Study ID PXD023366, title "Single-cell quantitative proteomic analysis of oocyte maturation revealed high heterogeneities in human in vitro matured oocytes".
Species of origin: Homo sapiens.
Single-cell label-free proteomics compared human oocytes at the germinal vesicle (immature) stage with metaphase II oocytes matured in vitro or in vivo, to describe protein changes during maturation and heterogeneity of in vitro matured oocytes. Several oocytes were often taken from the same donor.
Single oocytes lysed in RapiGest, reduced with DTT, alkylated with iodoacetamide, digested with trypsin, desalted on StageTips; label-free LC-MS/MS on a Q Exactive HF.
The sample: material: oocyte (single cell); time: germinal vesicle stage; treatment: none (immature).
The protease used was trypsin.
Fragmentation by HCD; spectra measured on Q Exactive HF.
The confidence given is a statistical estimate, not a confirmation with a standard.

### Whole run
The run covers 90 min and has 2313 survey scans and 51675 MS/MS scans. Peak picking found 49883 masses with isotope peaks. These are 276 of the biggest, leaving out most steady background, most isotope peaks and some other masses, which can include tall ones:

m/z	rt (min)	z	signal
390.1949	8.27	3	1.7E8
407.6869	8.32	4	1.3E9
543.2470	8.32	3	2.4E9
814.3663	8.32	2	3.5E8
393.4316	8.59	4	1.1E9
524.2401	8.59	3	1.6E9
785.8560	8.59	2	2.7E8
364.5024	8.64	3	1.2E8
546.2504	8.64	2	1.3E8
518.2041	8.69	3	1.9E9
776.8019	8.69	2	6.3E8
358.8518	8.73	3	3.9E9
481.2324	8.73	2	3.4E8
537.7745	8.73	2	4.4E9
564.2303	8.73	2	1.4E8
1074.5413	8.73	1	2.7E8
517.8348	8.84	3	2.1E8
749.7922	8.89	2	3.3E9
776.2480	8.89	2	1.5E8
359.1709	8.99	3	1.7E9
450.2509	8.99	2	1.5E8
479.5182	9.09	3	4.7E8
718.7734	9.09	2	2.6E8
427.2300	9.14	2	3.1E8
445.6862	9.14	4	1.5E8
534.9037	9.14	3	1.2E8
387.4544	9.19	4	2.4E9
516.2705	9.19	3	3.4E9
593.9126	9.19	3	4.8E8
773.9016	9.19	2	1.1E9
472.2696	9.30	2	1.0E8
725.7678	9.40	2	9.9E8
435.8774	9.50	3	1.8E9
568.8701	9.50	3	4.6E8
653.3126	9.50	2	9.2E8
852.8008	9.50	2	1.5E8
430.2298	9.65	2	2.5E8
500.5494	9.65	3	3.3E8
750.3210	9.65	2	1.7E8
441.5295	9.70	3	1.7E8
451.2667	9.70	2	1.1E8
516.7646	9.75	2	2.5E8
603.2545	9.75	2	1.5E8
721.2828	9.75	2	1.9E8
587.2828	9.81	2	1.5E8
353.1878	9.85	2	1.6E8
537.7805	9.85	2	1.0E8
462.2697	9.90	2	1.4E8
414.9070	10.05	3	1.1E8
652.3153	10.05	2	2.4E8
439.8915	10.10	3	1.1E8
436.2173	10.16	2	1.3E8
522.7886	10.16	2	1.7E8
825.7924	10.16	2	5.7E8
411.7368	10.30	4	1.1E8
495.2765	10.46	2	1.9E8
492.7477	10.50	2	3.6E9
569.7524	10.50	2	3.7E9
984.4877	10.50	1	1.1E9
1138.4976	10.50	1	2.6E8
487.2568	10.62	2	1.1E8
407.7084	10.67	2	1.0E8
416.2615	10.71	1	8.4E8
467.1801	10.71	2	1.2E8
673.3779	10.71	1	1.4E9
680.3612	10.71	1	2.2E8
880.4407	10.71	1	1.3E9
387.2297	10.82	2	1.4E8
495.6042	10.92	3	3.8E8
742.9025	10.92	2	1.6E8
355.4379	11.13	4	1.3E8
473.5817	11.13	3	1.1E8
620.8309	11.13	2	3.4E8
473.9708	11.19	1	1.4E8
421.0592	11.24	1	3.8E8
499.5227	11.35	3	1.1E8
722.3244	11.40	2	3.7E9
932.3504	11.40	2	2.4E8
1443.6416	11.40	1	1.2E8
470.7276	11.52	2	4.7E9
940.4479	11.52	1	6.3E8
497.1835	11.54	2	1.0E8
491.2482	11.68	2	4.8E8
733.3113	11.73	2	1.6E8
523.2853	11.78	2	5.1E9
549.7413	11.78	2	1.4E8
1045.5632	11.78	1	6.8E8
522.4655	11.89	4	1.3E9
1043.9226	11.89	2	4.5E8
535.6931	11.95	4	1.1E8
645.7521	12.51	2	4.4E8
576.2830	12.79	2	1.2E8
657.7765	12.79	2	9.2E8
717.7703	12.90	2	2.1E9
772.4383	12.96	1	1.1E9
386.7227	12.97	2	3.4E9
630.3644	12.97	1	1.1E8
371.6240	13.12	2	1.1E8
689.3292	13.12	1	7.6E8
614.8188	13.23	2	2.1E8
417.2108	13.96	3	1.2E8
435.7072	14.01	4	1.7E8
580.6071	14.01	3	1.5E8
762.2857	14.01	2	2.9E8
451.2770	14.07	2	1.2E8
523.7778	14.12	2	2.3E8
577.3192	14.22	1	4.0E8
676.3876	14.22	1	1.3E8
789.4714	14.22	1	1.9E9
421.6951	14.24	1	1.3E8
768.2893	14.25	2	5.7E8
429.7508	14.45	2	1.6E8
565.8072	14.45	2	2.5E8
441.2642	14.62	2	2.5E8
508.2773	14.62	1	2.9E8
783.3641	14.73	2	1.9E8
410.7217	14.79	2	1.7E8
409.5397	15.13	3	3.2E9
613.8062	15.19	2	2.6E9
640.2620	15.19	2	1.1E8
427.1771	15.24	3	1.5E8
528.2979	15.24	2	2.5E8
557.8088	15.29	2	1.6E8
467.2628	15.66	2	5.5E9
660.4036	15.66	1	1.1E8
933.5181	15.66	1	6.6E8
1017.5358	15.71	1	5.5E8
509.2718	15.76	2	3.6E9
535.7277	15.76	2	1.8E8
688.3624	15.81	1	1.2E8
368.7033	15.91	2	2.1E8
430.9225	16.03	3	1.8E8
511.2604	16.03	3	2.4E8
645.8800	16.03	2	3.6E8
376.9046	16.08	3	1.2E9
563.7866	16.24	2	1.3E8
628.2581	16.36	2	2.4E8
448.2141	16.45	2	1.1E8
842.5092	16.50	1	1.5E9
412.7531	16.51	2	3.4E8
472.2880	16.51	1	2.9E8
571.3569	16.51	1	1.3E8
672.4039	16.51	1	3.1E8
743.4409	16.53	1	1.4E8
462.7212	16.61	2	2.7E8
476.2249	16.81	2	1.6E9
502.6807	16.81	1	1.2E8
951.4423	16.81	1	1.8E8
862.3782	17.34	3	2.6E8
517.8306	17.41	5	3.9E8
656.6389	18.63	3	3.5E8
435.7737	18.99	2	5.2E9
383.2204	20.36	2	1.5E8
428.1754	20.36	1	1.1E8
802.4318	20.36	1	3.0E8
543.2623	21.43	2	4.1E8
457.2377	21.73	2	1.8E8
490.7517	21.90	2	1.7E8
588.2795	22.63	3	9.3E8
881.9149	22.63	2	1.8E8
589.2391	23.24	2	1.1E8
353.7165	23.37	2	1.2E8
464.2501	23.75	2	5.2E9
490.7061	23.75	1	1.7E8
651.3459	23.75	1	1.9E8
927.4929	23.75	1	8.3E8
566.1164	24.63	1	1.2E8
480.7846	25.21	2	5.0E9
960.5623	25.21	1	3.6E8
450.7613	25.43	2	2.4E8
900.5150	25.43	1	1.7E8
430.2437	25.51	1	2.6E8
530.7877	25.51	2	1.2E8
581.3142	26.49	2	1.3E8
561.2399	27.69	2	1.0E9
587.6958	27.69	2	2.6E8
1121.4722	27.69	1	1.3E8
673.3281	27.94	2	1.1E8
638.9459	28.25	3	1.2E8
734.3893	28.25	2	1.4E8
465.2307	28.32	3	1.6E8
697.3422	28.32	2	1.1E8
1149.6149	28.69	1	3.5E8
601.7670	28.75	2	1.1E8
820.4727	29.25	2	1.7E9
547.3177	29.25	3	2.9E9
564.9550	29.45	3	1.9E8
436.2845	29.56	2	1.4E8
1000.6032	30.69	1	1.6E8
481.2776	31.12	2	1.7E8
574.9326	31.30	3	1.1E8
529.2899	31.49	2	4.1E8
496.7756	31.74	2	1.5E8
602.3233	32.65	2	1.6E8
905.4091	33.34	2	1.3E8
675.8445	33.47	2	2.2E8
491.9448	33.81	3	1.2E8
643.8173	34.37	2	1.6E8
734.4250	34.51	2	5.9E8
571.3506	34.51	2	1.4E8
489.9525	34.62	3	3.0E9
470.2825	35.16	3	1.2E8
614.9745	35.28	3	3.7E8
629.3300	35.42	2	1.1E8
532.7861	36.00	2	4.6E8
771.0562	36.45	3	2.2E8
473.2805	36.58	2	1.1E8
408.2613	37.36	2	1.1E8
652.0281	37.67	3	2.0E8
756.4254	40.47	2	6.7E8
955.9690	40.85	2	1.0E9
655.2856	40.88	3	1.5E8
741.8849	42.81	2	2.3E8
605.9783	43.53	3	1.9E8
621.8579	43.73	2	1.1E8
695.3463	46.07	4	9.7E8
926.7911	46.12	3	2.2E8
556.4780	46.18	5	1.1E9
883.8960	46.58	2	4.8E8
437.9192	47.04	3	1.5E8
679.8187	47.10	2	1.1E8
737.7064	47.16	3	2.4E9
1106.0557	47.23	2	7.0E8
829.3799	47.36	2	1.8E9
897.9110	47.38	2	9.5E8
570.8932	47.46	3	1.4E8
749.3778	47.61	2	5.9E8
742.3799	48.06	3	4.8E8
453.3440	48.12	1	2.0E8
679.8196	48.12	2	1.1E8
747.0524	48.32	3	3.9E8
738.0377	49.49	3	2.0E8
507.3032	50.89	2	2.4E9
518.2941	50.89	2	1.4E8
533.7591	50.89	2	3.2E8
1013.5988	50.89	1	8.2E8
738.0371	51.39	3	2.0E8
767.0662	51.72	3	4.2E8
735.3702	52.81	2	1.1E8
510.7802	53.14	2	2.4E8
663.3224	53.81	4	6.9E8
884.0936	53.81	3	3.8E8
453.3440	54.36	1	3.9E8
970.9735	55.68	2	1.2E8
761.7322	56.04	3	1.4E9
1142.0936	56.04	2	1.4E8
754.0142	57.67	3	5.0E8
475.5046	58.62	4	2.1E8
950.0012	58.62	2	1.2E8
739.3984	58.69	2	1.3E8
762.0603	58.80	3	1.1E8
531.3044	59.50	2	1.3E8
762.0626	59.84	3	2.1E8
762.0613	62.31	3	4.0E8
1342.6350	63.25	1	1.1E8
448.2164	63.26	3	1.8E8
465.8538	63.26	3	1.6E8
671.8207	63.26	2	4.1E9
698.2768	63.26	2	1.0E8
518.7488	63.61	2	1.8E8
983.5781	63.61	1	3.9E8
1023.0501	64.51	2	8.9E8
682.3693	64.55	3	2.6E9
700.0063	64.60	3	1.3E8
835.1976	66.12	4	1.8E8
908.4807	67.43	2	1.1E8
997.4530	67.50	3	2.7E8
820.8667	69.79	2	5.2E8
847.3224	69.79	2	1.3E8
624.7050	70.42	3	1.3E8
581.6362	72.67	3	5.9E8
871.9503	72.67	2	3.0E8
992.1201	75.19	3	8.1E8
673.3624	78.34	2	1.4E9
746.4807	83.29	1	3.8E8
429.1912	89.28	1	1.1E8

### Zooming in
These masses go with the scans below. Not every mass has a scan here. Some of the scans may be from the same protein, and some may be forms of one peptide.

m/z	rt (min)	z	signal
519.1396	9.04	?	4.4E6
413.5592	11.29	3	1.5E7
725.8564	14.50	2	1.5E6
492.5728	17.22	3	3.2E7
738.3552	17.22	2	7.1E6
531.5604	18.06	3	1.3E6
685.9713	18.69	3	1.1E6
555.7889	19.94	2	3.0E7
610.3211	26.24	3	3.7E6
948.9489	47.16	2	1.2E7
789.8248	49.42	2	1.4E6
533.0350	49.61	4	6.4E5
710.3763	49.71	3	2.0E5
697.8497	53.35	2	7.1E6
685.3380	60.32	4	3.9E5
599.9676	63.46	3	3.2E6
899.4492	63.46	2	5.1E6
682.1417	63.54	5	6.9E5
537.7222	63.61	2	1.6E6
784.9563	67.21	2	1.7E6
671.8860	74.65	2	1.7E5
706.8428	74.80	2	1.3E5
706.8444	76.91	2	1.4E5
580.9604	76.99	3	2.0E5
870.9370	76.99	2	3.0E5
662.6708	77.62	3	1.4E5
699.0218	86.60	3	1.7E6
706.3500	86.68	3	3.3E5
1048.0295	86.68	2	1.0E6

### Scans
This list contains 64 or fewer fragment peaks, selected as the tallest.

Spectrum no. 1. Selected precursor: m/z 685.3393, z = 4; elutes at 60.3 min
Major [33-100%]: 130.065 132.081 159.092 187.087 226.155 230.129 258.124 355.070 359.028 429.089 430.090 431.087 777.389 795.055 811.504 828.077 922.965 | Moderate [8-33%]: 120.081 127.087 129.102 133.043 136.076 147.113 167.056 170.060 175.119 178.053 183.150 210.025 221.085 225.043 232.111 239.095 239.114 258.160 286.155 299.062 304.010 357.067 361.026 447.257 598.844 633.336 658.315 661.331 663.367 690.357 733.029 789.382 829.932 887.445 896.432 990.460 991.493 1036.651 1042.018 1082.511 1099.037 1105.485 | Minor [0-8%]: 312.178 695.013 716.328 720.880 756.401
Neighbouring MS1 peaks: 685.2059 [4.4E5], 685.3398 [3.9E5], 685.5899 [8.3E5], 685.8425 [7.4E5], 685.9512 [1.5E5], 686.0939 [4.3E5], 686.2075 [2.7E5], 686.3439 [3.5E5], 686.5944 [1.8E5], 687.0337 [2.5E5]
ID: C(+57.02)VLTHSPTWIIDPIDGTC(+57.02)NFVHR
Probability: 90%
Source protein: Inositol monophosphatase 2 (IMPA2, O14732)
Labelled peaks: immonium F (120.081) | a1 (133.043) | immonium W (159.092) | y1 (175.119) | a2 (232.111) | y2 (312.178) | y11(2+) (658.315) | y20(3+) (789.382) | b8 (896.432) | y8 (990.460) | b9 (1082.511) | y9 (1105.485)

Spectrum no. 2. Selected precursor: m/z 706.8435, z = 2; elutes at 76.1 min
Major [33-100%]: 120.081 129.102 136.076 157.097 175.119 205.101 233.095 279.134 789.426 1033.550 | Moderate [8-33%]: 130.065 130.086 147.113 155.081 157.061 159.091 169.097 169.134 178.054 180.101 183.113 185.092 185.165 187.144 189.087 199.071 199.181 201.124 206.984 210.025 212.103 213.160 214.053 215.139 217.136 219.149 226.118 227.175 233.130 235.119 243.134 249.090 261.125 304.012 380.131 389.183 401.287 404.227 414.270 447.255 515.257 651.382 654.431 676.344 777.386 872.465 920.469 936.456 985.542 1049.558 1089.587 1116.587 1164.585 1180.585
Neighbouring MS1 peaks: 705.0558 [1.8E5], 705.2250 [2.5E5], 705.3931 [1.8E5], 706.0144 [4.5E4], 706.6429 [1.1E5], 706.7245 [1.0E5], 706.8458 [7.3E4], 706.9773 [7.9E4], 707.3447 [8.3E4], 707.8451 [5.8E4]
ID: TMM(+15.99)LMLC(+57.02)DLLR
Probability: 85%
Not ruled out: TM(+15.99)MLMLC(+57.02)DLLR, 10%
Source protein: NACHT, LRR and PYD domains-containing protein 7 (NLRP7, Q8WX94)
Labelled peaks (best match): y1 (175.119) | a2 (205.101) | b2 (233.095) | b3 (380.131) | y3 (401.287) | y5 (676.344) | y6 (789.426) | y7 (920.469) | y8 (1033.550) | y9-CH4SO (1116.587) | y9 (1180.585)

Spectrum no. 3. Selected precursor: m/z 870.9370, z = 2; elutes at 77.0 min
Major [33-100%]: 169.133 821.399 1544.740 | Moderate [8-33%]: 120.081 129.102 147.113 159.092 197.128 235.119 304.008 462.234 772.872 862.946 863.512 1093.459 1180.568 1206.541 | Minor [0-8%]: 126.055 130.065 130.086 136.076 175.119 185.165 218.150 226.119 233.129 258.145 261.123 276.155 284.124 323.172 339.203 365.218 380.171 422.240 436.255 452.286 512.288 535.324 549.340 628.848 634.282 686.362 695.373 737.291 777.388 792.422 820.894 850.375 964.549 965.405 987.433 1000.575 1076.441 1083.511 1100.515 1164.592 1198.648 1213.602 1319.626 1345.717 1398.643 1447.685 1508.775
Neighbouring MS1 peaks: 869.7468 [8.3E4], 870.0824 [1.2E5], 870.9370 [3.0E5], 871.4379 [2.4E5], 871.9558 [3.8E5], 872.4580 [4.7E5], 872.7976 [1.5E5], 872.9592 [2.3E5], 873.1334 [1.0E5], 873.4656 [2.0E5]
ID: VPPGALIQDICGDWEK
Probability: 99%
Source protein: NACHT, LRR and PYD domains-containing protein 7 (NLRP7, Q8WX94)
Labelled peaks: y1-H2O (129.102) | y1-NH3 (130.086) | y1 (147.113) | immonium W (159.092) | a2 (169.133) | b2 (197.128) | PGA internal (226.119) | y2-H2O (258.145) | y2 (276.155) | PPGA internal (323.172) | PGAL internal (339.203) | b5 (422.240) | PPGAL internal (436.255) | PGALI internal (452.286) | y3 (462.234) | b6 (535.324) | PPGALI internal (549.340) | y5 (634.282) | y6 (737.291) | y14(2+) (772.872) | y15(2+) (821.399) | y7 (850.375) | y8 (965.405) | y9-NH3 (1076.441) | y9 (1093.459) | y10 (1206.541) | y11 (1319.626) | y13 (1447.685) | y14 (1544.740)

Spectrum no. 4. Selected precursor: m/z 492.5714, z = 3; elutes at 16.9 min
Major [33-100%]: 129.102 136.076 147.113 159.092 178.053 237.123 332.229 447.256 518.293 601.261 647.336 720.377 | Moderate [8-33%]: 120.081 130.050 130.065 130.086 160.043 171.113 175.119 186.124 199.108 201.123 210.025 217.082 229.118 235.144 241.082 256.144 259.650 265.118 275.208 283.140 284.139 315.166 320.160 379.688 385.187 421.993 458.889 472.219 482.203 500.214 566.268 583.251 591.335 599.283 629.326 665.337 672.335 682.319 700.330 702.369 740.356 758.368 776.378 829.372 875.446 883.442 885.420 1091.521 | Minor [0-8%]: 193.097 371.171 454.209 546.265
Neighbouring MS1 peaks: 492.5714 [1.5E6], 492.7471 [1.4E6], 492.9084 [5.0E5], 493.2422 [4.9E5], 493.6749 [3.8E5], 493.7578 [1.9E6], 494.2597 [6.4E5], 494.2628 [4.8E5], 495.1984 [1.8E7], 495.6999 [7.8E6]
ID: TPWSEVEEADGKK
Probability: 98%
Source protein: NACHT, LRR and PYD domains-containing protein 7 (NLRP7, Q8WX94)
Labelled peaks: y1-H2O (129.102) | y1-NH3 (130.086) | y1 (147.113) | immonium W (159.092) | a2 (171.113) | GK internal (186.124) | b2 (199.108) | EV-CO internal (201.123) | SE internal (217.082) | EV internal (229.118) | PW-CO internal (256.144) | y5(2+) (259.650) | y2 (275.208) | PW internal (284.139) | y6-H2O(2+) (315.166) | y3 (332.229) | PWS internal (371.171) | y7-H2O(2+) (379.688) | b3 (385.187) | y4 (447.256) | b4-H2O (454.209) | y12(3+) (458.889) | b4 (472.219) | PWSE internal (500.214) | y5 (518.293) | y10(2+) (546.265) | b5-H2O (583.251) | PWSEV internal (599.283) | b5 (601.261) | y6-H2O (629.326) | y6 (647.336) | a6 (672.335) | b6-H2O (682.319) | b6 (700.330) | y7-H2O (758.368) | y7 (776.378) | b7 (829.372) | y8 (875.446) | y10 (1091.521)

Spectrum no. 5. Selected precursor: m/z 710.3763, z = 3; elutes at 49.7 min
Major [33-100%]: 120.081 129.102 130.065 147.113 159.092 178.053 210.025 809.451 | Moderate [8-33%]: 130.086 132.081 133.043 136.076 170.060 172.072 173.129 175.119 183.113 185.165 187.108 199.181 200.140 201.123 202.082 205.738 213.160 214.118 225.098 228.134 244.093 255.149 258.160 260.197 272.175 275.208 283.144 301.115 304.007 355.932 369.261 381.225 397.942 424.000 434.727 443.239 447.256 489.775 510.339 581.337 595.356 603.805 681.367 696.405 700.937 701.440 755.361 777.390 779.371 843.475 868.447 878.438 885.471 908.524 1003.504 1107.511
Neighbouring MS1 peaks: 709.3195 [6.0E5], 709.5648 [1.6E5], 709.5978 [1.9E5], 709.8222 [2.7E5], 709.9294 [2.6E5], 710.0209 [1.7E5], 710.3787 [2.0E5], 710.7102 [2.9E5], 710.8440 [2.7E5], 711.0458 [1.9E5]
ID: WPTHHLLIQC(+57.02)FADHILK
Probability: 90%
Source protein: Ferrochelatase, mitochondrial (FECH, P22830)
Labelled peaks: immonium F (120.081) | y1-H2O (129.102) | y1-NH3 (130.086) | immonium C(cam) (133.043) | y1 (147.113) | immonium W (159.092) | y2 (260.197) | b7(2+) (443.239) | y4 (510.339) | y6 (696.405) | y7 (843.475) | b7 (885.471) | y8 (1003.504)

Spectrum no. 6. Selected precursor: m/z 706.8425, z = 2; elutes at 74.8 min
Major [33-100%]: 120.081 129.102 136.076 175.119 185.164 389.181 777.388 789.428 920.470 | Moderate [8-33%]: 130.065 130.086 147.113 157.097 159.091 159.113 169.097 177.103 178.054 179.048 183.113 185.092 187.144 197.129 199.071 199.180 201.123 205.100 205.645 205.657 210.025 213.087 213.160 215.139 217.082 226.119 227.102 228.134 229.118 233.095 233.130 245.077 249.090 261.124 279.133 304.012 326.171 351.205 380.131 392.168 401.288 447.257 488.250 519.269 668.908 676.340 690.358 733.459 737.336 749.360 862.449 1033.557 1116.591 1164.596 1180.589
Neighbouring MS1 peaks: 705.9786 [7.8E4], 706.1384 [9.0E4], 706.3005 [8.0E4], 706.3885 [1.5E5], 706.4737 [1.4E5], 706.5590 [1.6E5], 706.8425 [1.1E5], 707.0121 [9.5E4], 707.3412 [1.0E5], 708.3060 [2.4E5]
The same precursor as scan 2. The peaks in common include that scan's b3, y1, y3, y5, y6, y7, y8 and y9.
ID: TMM(+15.99)LMLC(+57.02)DLLR
Probability: 60%
Not ruled out: TM(+15.99)MLMLC(+57.02)DLLR, 35%
Source protein: NACHT, LRR and PYD domains-containing protein 7 (NLRP7, Q8WX94)
Labelled peaks (best match): y1 (175.119) | a2 (205.100) | b2 (233.095) | b3 (380.131) | MM(+15.99)L internal (392.168) | y3 (401.288) | y5 (676.340) | b6 (737.336) | y6 (789.428) | y7 (920.470) | y8 (1033.557) | y9-CH4SO (1116.591) | y9 (1180.589)

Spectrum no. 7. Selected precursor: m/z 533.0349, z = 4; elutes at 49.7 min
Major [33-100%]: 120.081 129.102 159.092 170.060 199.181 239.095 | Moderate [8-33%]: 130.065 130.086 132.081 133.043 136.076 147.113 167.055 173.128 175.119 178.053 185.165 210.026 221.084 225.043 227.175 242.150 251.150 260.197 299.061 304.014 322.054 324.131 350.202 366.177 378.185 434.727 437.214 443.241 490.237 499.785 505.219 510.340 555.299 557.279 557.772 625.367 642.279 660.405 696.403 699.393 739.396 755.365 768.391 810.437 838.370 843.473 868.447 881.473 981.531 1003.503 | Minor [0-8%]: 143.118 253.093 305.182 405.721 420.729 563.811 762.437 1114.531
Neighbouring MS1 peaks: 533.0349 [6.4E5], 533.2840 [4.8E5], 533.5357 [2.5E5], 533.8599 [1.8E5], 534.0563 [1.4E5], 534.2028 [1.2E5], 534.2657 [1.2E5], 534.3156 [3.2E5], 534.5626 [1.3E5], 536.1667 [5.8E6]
Same neutral mass as scan 5, at another charge and at about the same time. Shared peaks include that scan's b7(2+), y1, y2, y4, y6, y7 and y8.
ID: WPTHHLLIQC(+57.02)FADHILK
Probability: 99%
Source protein: Ferrochelatase, mitochondrial (FECH, P22830)
Labelled peaks: immonium F (120.081) | y1-H2O (129.102) | y1-NH3 (130.086) | immonium C(cam) (133.043) | y1 (147.113) | immonium W (159.092) | y2 (260.197) | ADH internal (324.131) | DHI internal (366.177) | ADHI internal (437.214) | b7(2+) (443.241) | b8(2+) (499.785) | y4 (510.340) | b9-NH3(2+) (555.299) | y9-H2O(2+) (557.279) | y9-NH3(2+) (557.772) | b9(2+) (563.811) | y5 (625.367) | y6 (696.403) | PTHHLL internal (699.393) | y7 (843.473) | y8 (1003.503) | y9-NH3 (1114.531)

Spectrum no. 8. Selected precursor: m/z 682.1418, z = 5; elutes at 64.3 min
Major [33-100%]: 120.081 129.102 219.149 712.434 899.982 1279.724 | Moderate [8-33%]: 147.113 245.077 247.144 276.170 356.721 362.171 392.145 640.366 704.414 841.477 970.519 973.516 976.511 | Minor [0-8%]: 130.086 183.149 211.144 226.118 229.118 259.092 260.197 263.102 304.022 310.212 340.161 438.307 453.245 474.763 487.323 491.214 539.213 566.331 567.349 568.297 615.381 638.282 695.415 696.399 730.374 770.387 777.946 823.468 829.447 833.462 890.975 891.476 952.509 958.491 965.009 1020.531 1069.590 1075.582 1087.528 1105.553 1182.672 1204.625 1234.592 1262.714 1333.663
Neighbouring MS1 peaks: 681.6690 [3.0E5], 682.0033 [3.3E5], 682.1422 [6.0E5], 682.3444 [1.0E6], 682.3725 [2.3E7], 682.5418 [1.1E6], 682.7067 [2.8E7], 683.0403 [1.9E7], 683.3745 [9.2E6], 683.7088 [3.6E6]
ID: no reliable match

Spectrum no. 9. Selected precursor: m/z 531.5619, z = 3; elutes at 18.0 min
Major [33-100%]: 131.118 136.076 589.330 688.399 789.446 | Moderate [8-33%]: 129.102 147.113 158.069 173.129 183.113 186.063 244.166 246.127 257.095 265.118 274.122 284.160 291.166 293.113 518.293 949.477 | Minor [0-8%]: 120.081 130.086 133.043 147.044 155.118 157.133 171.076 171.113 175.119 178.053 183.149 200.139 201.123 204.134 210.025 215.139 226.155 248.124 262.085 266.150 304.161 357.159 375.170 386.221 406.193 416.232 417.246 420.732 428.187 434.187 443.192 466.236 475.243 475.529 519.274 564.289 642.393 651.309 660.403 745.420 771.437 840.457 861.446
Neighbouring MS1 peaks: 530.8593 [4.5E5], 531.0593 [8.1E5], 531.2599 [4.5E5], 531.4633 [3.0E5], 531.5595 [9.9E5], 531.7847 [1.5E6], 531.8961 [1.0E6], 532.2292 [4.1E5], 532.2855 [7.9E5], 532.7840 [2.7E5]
ID: unassigned

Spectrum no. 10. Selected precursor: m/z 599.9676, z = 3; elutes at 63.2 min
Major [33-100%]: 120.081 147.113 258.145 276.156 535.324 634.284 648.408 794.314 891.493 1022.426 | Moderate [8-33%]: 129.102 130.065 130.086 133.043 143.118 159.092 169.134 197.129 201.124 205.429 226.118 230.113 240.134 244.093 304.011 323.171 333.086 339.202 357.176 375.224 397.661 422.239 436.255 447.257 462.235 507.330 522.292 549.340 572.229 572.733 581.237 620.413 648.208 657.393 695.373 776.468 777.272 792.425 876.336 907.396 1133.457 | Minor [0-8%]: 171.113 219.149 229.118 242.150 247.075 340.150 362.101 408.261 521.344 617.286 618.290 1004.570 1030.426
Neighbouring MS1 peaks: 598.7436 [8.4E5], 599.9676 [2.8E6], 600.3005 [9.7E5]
Against scan 3, the neutral mass is about 57.02 Da heavier. Shared peaks include scan 3's b2, b5, b6, y1, y2, y3 and y5. Shifted by that mass: that scan's y6 to 794.314, y7 to 907.396, y8 to 1022.426.
ID: VPPGALIQDIC(+57.02)GDWEK
Probability: 98%
Source protein: NACHT, LRR and PYD domains-containing protein 7 (NLRP7, Q8WX94)
Labelled peaks: y1-H2O (129.102) | y1-NH3 (130.086) | immonium C(cam) (133.043) | y1 (147.113) | immonium W (159.092) | a2 (169.134) | b2 (197.129) | DI-CO internal (201.124) | PGA internal (226.118) | DI internal (229.118) | IQ internal (242.150) | QD internal (244.093) | y2-H2O (258.145) | y2 (276.156) | PPGA internal (323.171) | C(+57.02)GD internal (333.086) | PGAL internal (339.202) | IQD internal (357.176) | y6(2+) (397.661) | b5 (422.239) | PPGAL internal (436.255) | y3 (462.235) | a6 (507.330) | b6 (535.324) | PPGALI internal (549.340) | a7 (620.413) | y5 (634.284) | b7 (648.408) | b8 (776.468) | y6 (794.314) | b9 (891.493) | y7 (907.396) | b10 (1004.570) | y8 (1022.426) | y9-NH3 (1133.457)

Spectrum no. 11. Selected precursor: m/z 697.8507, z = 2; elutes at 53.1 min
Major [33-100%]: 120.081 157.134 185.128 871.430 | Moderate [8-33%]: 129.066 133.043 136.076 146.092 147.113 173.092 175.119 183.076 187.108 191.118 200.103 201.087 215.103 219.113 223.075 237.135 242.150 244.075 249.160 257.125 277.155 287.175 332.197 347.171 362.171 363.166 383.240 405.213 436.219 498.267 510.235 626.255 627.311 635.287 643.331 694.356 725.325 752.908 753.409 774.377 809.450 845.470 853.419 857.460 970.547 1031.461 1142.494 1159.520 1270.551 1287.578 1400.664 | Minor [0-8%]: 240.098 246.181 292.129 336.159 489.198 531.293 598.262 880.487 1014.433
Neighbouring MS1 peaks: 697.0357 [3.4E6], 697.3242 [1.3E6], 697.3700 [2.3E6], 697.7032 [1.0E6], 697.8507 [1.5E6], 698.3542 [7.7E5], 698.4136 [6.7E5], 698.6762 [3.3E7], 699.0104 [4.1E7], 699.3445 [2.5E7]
ID: C(+57.02)TYLTIPNWAR
Probability: 90%
Source protein: NACHT, LRR and PYD domains-containing protein 7 (NLRP7, Q8WX94)
Labelled peaks: a1 (133.043) | immonium Y (136.076) | y1 (175.119) | b2-H2O (244.075) | y5 (643.331) | y7 (857.460) | y8 (970.547)

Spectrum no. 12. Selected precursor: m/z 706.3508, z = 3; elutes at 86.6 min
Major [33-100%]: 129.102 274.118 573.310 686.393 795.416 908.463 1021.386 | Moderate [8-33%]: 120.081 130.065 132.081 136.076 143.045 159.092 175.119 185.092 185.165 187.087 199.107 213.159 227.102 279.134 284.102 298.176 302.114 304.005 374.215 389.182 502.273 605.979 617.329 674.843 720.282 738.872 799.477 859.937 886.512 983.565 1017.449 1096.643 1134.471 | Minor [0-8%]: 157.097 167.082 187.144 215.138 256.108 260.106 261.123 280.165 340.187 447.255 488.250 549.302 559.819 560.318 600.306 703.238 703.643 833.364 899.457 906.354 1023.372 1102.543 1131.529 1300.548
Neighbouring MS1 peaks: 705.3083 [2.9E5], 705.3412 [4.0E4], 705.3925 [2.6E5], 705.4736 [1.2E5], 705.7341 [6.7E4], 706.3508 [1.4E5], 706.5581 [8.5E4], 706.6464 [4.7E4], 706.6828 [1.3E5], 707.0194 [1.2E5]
ID: DWPELQDDIPSILAQAQR + a sodium ion in place of a proton (+21.982 Da) (site open)
Probability: 90%
Source protein: NACHT, LRR and PYD domains-containing protein 7 (NLRP7, Q8WX94)
Labelled peaks: PS-CO internal (157.097) | immonium W (159.092) | PS-H2O internal (167.082) | y1 (175.119) | PS internal (185.092) | PE-CO internal (199.107) | PE internal (227.102) | a2 (274.118) | IPS-H2O internal (280.165) | b2-H2O (284.102) | IPS internal (298.176) | b2 (302.114) | PEL internal (340.187) | y3 (374.215) | y4 (502.273) | y5 (573.310) | y16(3+) (605.979) | y11(2+) (617.329) | y12(2+) (674.843) | y6 (686.393) | PELQDD(+21.98) internal (720.282) | y13(2+) (738.872) | y14(2+) (795.416) | y7 (799.477) | y15(2+) (859.937) | y8 (886.512) | y16-H2O(2+) (899.457) | y16(2+) (908.463) | y9 (983.565) | b8 (1021.386) | y10 (1096.643) | b9 (1134.471) | b11-H2O (1300.548)

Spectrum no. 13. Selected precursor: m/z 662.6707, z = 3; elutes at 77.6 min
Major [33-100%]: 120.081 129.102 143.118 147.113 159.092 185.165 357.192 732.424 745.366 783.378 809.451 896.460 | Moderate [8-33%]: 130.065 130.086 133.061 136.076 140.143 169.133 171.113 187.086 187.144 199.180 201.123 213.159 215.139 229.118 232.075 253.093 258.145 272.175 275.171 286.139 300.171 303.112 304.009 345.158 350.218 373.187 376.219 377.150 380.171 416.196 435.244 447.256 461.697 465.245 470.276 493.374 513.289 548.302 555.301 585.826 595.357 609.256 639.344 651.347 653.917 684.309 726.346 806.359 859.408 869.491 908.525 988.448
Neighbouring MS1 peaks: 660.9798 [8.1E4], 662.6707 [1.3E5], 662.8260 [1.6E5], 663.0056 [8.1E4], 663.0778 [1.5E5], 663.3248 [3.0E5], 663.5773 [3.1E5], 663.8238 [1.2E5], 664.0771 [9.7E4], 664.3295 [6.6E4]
ID: LWILC(+57.02)QALENPNC(+57.02)NLK
Probability: 85%
Not ruled out: another sequence or form, 15%
Source protein: NACHT, LRR and PYD domains-containing protein 7 (NLRP7, Q8WX94)
Labelled peaks: y1-H2O (129.102) | y1-NH3 (130.086) | y1 (147.113) | immonium W (159.092) | a2 (272.175) | b2 (300.171) | y6(2+) (373.187) | y6 (745.366) | y7 (859.408) | y8 (988.448)

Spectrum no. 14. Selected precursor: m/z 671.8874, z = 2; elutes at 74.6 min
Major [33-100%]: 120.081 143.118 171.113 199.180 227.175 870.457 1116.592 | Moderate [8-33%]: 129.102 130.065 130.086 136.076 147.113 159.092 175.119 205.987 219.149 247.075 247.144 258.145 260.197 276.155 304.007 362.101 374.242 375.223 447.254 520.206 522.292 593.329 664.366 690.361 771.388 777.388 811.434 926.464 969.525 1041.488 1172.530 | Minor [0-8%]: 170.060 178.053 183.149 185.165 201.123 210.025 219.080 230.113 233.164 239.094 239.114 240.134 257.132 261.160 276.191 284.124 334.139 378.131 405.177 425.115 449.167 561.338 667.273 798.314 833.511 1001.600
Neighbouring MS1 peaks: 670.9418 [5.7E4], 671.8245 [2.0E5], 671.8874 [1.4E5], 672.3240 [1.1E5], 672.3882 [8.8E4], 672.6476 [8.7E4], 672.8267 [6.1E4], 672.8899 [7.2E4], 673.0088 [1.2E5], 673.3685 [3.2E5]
ID: ILFVVD(-18.01)GLDELK
Probability: 35%
Not ruled out: ILFVVDGLD(-18.01)ELK, 35%; ILFVVDGLDE(-18.01)LK, 20%
Source protein: NACHT, LRR and PYD domains-containing protein 7 (NLRP7, Q8WX94)
Labelled peaks (best match): immonium F (120.081) | y1-H2O (129.102) | y1-NH3 (130.086) | y1 (147.113) | a2 (199.180) | b2 (227.175) | y2 (260.197) | b3 (374.242) | y7 (771.388) | y8 (870.457) | y9 (969.525) | y10 (1116.592)

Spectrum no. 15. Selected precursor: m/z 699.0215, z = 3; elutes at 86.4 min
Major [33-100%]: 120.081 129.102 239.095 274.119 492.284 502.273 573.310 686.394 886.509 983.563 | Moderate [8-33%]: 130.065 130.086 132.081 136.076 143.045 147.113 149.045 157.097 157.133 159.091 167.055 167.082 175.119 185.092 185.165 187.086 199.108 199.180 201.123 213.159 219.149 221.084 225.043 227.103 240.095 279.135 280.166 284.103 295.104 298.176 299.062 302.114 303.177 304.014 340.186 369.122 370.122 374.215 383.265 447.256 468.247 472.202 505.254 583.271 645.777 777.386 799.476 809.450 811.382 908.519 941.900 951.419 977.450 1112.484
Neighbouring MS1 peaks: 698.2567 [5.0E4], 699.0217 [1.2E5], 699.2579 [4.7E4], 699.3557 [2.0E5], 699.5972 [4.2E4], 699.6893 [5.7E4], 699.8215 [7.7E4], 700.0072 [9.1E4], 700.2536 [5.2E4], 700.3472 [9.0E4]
Against scan 12, this peptide measures about 21.99 Da lighter. Recurring here: that scan's y1, y3, y4, y5, y6, y7, y8 and y9. Moved by the same mass: scan 12's b9 to 1112.484.
ID: DWPELQDDIPSILAQAQR
Probability: 99%
Source protein: NACHT, LRR and PYD domains-containing protein 7 (NLRP7, Q8WX94)
Labelled peaks: PS-CO internal (157.097) | immonium W (159.091) | PS-H2O internal (167.082) | y1 (175.119) | PS internal (185.092) | PE-CO internal (199.108) | SI internal (201.123) | PE internal (227.103) | a2 (274.119) | IPS-H2O internal (280.166) | b2-H2O (284.103) | IPS internal (298.176) | b2 (302.114) | y2 (303.177) | PEL internal (340.186) | y3 (374.215) | PELQ internal (468.247) | LQDD internal (472.202) | y9(2+) (492.284) | y4 (502.273) | y5 (573.310) | PELQD internal (583.271) | y6 (686.394) | y7 (799.476) | y8 (886.509) | y9 (983.563) | b9 (1112.484)

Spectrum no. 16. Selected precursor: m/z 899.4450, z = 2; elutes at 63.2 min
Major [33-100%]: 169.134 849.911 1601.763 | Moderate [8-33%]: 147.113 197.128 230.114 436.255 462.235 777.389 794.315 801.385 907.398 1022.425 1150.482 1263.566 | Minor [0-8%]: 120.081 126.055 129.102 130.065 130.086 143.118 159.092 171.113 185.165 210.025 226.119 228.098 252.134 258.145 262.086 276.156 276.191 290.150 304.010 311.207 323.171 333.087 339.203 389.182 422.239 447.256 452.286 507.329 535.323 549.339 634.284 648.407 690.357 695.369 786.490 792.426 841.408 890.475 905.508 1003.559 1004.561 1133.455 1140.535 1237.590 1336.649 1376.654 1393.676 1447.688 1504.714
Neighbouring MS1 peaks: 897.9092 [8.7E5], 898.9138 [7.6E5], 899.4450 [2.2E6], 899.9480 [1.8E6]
The same neutral mass as scan 10, in a different charge state and at about the same time. Recurring here: that scan's b7, y1, y2, y3, y5, y6, y7 and y8.
ID: VPPGALIQDIC(+57.02)GDWEK
Probability: 99%
Source protein: NACHT, LRR and PYD domains-containing protein 7 (NLRP7, Q8WX94)
Labelled peaks: y1-H2O (129.102) | y1-NH3 (130.086) | y1 (147.113) | immonium W (159.092) | a2 (169.134) | b2 (197.128) | PGA internal (226.119) | PPG internal (252.134) | y2-H2O (258.145) | y2 (276.156) | PPGA internal (323.171) | C(+57.02)GD internal (333.087) | PGAL internal (339.203) | b5 (422.239) | PPGAL internal (436.255) | PGALI internal (452.286) | y3 (462.235) | a6 (507.329) | b6 (535.323) | PPGALI internal (549.339) | y5 (634.284) | b7 (648.407) | y6 (794.315) | y14(2+) (801.385) | y15(2+) (849.911) | y7 (907.398) | y8 (1022.425) | y9-NH3 (1133.455) | y9 (1150.482) | y10 (1263.566) | b13 (1336.649) | y11 (1376.654) | y12 (1447.688) | y13 (1504.714) | y14 (1601.763)

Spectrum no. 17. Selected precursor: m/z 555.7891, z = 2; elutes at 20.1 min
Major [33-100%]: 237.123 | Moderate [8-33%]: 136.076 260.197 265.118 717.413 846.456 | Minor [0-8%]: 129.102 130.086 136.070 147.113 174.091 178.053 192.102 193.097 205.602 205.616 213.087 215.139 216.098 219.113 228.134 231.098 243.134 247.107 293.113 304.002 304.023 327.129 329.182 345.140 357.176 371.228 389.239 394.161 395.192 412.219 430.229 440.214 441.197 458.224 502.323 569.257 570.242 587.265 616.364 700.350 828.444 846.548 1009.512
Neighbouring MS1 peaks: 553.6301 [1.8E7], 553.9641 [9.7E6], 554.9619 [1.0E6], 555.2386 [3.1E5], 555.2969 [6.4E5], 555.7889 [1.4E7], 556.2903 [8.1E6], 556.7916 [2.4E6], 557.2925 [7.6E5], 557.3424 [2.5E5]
ID: TYETNLEIK
Probability: 99%
Source protein: NACHT, LRR and PYD domains-containing protein 7 (NLRP7, Q8WX94)
Labelled peaks: y1-H2O (129.102) | y1-NH3 (130.086) | immonium Y (136.076) | y1 (147.113) | ET-H2O internal (213.087) | LE-CO internal (215.139) | TN internal (216.098) | NL internal (228.134) | ET internal (231.098) | a2 (237.123) | LE internal (243.134) | b2-H2O (247.107) | y2 (260.197) | b2 (265.118) | YE internal (293.113) | ETN-H2O internal (327.129) | TNL internal (329.182) | ETN internal (345.140) | NLE internal (357.176) | y3-H2O (371.228) | y3 (389.239) | b3 (394.161) | ETNL internal (458.224) | y4 (502.323) | y5 (616.364) | y6 (717.413) | y7-H2O (828.444) | y7 (846.456) | y8 (1009.512)

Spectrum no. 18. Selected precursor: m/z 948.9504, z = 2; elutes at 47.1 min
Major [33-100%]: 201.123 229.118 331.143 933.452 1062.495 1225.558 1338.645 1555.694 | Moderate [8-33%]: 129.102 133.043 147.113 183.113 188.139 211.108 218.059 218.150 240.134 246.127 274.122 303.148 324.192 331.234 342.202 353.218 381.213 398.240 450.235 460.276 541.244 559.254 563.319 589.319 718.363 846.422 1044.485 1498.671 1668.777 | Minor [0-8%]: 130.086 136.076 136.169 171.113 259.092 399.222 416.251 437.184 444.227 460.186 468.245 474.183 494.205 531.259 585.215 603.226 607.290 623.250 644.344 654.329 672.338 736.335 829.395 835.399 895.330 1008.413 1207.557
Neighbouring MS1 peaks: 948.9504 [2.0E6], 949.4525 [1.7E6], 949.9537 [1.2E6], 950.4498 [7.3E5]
ID: EVLGC(+57.02)LYESQEEELAK
Probability: 99%
Source protein: NACHT, LRR and PYD domains-containing protein 7 (NLRP7, Q8WX94)
Labelled peaks: y1-H2O (129.102) | y1-NH3 (130.086) | immonium C(cam) (133.043) | immonium Y (136.076) | y1 (147.113) | LG internal (171.113) | a2 (201.123) | b2-H2O (211.108) | GC(+57.02) internal (218.059) | y2 (218.150) | b2 (229.118) | C(+57.02)L-CO internal (246.127) | EE internal (259.092) | C(+57.02)L internal (274.122) | b3-H2O (324.192) | LGC(+57.02) internal (331.143) | y3 (331.234) | b3 (342.202) | b4-H2O (381.213) | b4 (399.222) | C(+57.02)LY internal (437.184) | LGC(+57.02)L internal (444.227) | y4 (460.276) | ESQE internal (474.183) | GC(+57.02)LY internal (494.205) | a5 (531.259) | b5-H2O (541.244) | b5 (559.254) | y5 (589.319) | a6 (644.344) | b6-H2O (654.329) | b6 (672.338) | y6 (718.363) | y7-NH3 (829.395) | b7 (835.399) | y7 (846.422) | y8 (933.452) | y9-H2O (1044.485) | y9 (1062.495) | y10-H2O (1207.557) | y10 (1225.558) | y11 (1338.645) | y12 (1498.671) | y13 (1555.694) | y14 (1668.777)

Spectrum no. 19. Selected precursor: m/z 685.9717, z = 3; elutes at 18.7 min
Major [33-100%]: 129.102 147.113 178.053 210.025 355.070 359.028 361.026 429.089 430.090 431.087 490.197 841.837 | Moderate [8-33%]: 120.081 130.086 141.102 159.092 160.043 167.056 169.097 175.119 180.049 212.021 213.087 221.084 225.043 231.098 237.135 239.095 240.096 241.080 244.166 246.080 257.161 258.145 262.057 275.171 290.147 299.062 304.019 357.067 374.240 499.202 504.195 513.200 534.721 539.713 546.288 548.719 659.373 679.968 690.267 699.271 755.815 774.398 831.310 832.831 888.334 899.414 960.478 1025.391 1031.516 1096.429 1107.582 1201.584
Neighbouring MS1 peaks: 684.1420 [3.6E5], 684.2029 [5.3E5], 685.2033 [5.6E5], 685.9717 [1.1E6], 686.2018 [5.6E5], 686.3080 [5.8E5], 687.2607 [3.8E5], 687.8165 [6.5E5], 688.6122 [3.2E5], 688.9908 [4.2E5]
ID: EEGEDRDGHAWDIGDVQK
Probability: 99%
Source protein: NACHT, LRR and PYD domains-containing protein 7 (NLRP7, Q8WX94)
Labelled peaks: y1-H2O (129.102) | y1-NH3 (130.086) | y1 (147.113) | immonium W (159.092) | a2 (231.098) | b2-H2O (241.080) | y2-H2O (257.161) | y2-NH3 (258.145) | y2 (275.171) | y3 (374.240) | b9-H2O(2+) (504.195) | b9(2+) (513.200) | b10-H2O(2+) (539.713) | y5 (546.288) | b10(2+) (548.719) | y6 (659.373) | prec-H2O(3+) (679.968) | b12-H2O(2+) (690.267) | b12(2+) (699.271) | b13(2+) (755.815) | y7 (774.398) | b7 (831.310) | b15-H2O(2+) (832.831) | b15(2+) (841.837) | b8 (888.334) | y16(2+) (899.414) | y8 (960.478) | b9 (1025.391) | y9 (1031.516) | b10 (1096.429)

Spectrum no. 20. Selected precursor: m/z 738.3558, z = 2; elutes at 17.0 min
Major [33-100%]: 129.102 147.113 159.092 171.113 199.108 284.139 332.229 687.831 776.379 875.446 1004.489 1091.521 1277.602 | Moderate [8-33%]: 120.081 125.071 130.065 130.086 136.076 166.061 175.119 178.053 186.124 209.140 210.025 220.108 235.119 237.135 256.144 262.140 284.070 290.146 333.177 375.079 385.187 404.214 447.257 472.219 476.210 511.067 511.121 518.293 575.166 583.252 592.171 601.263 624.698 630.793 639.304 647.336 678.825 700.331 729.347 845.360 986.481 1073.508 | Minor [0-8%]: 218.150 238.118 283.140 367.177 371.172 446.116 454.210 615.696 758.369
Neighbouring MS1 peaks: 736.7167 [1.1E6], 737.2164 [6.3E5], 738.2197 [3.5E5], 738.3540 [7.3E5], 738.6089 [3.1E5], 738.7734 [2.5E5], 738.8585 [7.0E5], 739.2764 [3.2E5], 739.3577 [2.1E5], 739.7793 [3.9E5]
The same neutral mass as scan 4, in a different charge state and at about the same time. Shared peaks include that scan's y1, y3, y4, y5, y6, y7, y8 and y10.
ID: TPWSEVEEADGKK
Probability: 99%
Source protein: NACHT, LRR and PYD domains-containing protein 7 (NLRP7, Q8WX94)
Labelled peaks: y1-H2O (129.102) | y1-NH3 (130.086) | y1 (147.113) | immonium W (159.092) | a2 (171.113) | GK internal (186.124) | b2 (199.108) | PW-CO internal (256.144) | PW internal (284.139) | y3 (332.229) | b3-H2O (367.177) | PWS internal (371.172) | b3 (385.187) | y4 (447.257) | b4-H2O (454.210) | b4 (472.219) | y5 (518.293) | b5-H2O (583.252) | b5 (601.263) | y11-NH3(2+) (630.793) | y11(2+) (639.304) | y6 (647.336) | y12-H2O(2+) (678.825) | y12(2+) (687.831) | b6 (700.331) | prec-H2O(2+) (729.347) | y7-H2O (758.369) | y7 (776.379) | y8 (875.446) | y9-H2O (986.481) | y9 (1004.489) | y10-H2O (1073.508) | y10 (1091.521) | y11 (1277.602)

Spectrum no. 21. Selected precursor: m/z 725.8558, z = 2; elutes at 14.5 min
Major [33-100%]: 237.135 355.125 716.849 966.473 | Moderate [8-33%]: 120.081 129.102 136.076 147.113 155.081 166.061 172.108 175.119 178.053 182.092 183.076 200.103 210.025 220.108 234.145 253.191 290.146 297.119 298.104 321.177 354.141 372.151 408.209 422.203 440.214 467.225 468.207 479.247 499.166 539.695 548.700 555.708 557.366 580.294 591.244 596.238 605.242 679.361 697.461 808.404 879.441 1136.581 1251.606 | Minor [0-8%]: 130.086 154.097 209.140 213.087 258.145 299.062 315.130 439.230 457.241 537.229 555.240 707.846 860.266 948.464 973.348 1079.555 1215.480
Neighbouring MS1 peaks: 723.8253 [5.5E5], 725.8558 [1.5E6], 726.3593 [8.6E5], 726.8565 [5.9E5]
ID: QADGISAEVTASSSK
Probability: 99%
Source protein: Bone morphogenetic protein 15 (BMP15, O95972)
Labelled peaks: y1-H2O (129.102) | y1-NH3 (130.086) | y1 (147.113) | a2 (172.108) | b2-H2O (182.092) | b2-NH3 (183.076) | b2 (200.103) | y2 (234.145) | GIS internal (258.145) | b3-H2O (297.119) | b3-NH3 (298.104) | b3 (315.130) | y3 (321.177) | b4-H2O (354.141) | b4-NH3 (355.125) | b4 (372.151) | y4 (408.209) | b5-H2O (467.225) | b5-NH3 (468.207) | y5 (479.247) | b6-NH3 (555.240) | y6 (580.294) | y7 (679.361) | prec-H2O(2+) (716.849) | y8 (808.404) | y9 (879.441) | y10-H2O (948.464) | y10 (966.473) | y11 (1079.555) | y12 (1136.581) | y13 (1251.606)

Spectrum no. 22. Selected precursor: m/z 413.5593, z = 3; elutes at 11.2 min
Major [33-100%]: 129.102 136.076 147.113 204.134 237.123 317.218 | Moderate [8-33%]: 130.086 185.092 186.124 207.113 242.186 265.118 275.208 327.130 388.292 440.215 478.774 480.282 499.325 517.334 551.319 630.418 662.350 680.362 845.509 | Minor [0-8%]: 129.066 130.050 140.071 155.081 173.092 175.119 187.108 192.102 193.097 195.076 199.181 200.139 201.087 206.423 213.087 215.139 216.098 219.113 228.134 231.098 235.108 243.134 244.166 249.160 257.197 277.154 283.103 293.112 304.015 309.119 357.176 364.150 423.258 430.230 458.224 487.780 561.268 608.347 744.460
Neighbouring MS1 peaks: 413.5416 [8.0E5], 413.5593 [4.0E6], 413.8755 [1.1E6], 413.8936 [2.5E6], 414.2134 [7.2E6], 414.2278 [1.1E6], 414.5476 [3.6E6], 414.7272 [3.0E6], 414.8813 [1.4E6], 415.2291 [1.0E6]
Compared with scan 17, this peptide measures about 128.09 Da heavier. Shared peaks include that scan's b2 and y1. Shifted by that mass: scan 17's y2 to 388.292 (y3 here), y3 to 517.334 (y4 here), y4 to 630.418 (y5 here), y5 to 744.460 (y6 here), y6 to 845.509 (y7 here).
ID: TYETNLEIKK
Probability: 99%
Source protein: NACHT, LRR and PYD domains-containing protein 7 (NLRP7, Q8WX94)
Labelled peaks: y1-H2O (129.102) | y1-NH3 (130.086) | immonium Y (136.076) | y1 (147.113) | NL-CO internal (200.139) | ET-H2O internal (213.087) | LE-CO internal (215.139) | TN internal (216.098) | NL internal (228.134) | ET internal (231.098) | a2 (237.123) | IK internal (242.186) | LE internal (243.134) | y2-H2O (257.197) | b2 (265.118) | y2 (275.208) | YE internal (293.112) | NLE internal (357.176) | y3 (388.292) | y7(2+) (423.258) | ETNL internal (458.224) | y8-H2O(2+) (478.774) | y8(2+) (487.780) | y4-H2O (499.325) | y4 (517.334) | y5 (630.418) | y6 (744.460) | y7 (845.509)
Probably mixed in: MKETAEAYLGK, 3+, precursor 414.21. Ions: y2 (204.134) | y3 (317.218) | y4 (480.282) | y5 (551.319) | b5 (561.268) | y6 (680.362)

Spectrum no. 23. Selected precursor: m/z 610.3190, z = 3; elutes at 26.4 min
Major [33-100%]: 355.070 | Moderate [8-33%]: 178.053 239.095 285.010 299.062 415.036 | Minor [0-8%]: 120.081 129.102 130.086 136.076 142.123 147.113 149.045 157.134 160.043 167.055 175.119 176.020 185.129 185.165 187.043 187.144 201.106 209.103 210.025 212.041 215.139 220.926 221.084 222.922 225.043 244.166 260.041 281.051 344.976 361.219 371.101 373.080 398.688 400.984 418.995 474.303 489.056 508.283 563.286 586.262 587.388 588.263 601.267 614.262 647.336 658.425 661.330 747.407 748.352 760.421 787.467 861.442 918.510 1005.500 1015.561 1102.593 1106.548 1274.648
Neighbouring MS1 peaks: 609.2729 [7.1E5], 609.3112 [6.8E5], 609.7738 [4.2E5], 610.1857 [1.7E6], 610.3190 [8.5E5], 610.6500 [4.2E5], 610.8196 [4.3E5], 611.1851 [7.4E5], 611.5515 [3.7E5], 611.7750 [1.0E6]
ID: AHHMHLSPMEAILVSR
Probability: 90%
Source protein: Isoform 2 of MAP7 domain-containing protein 2 (MAP7D2, Q96T17-2)
Labelled peaks: y1 (175.119) | b2 (209.103) | y3 (361.219) | b7-H2O(2+) (398.688) | y4 (474.303) | y9(2+) (508.283) | b10(2+) (586.262) | y5 (587.388) | b5 (614.262) | y6 (658.425) | y7 (787.467) | y8 (918.510) | y9 (1015.561) | y10 (1102.593)

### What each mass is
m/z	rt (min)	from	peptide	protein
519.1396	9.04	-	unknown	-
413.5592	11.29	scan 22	TYETNLEIKK	NLRP7
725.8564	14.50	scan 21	QADGISAEVTASSSK	BMP15
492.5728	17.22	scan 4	TPWSEVEEADGKK	NLRP7
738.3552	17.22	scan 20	TPWSEVEEADGKK	NLRP7
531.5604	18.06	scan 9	unknown	-
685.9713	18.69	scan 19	EEGEDRDGHAWDIGDVQK	NLRP7
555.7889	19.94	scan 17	TYETNLEIK	NLRP7
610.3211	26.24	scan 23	AHHMHLSPMEAILVSR	MAP7D2
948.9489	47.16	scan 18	EVLGC(+57.02)LYESQEEELAK	NLRP7
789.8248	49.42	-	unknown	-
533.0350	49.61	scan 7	WPTHHLLIQC(+57.02)FADHILK	FECH
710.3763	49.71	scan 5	WPTHHLLIQC(+57.02)FADHILK	FECH
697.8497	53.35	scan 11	C(+57.02)TYLTIPNWAR	NLRP7
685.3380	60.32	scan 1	C(+57.02)VLTHSPTWIIDPIDGTC(+57.02)NFVHR	IMPA2
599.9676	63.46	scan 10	VPPGALIQDIC(+57.02)GDWEK	NLRP7
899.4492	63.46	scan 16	VPPGALIQDIC(+57.02)GDWEK	NLRP7
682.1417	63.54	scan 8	unknown	-
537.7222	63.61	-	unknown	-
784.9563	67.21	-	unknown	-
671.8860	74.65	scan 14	ILFVVD(-18.01)GLDELK (site uncertain)	NLRP7
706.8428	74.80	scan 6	TMM(+15.99)LMLC(+57.02)DLLR (site uncertain)	NLRP7
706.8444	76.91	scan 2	TMM(+15.99)LMLC(+57.02)DLLR (site uncertain)	NLRP7
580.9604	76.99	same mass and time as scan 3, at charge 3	VPPGALIQDICGDWEK	NLRP7
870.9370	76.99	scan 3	VPPGALIQDICGDWEK	NLRP7
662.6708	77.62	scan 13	LWILC(+57.02)QALENPNC(+57.02)NLK	NLRP7
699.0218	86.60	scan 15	DWPELQDDIPSILAQAQR	NLRP7
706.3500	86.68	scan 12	DWPELQDDIPSILAQAQR, carrying a sodium ion in place of a proton (+21.982 Da) at an undetermined site	NLRP7
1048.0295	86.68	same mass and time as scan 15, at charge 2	DWPELQDDIPSILAQAQR	NLRP7

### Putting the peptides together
- Scans 2, 3, 4, 6, 10, 11, 12, 13, 14, 15, 16, 17, 18, 19, 20 and 22: 11 peptides of NACHT, LRR and PYD domains-containing protein 7 (NLRP7, Q8WX94). These scans cover residues 41-53, 230-275, 485-502, 570-585, 645-655, 747-757, 919-934 and 940-949 of its 980 residues.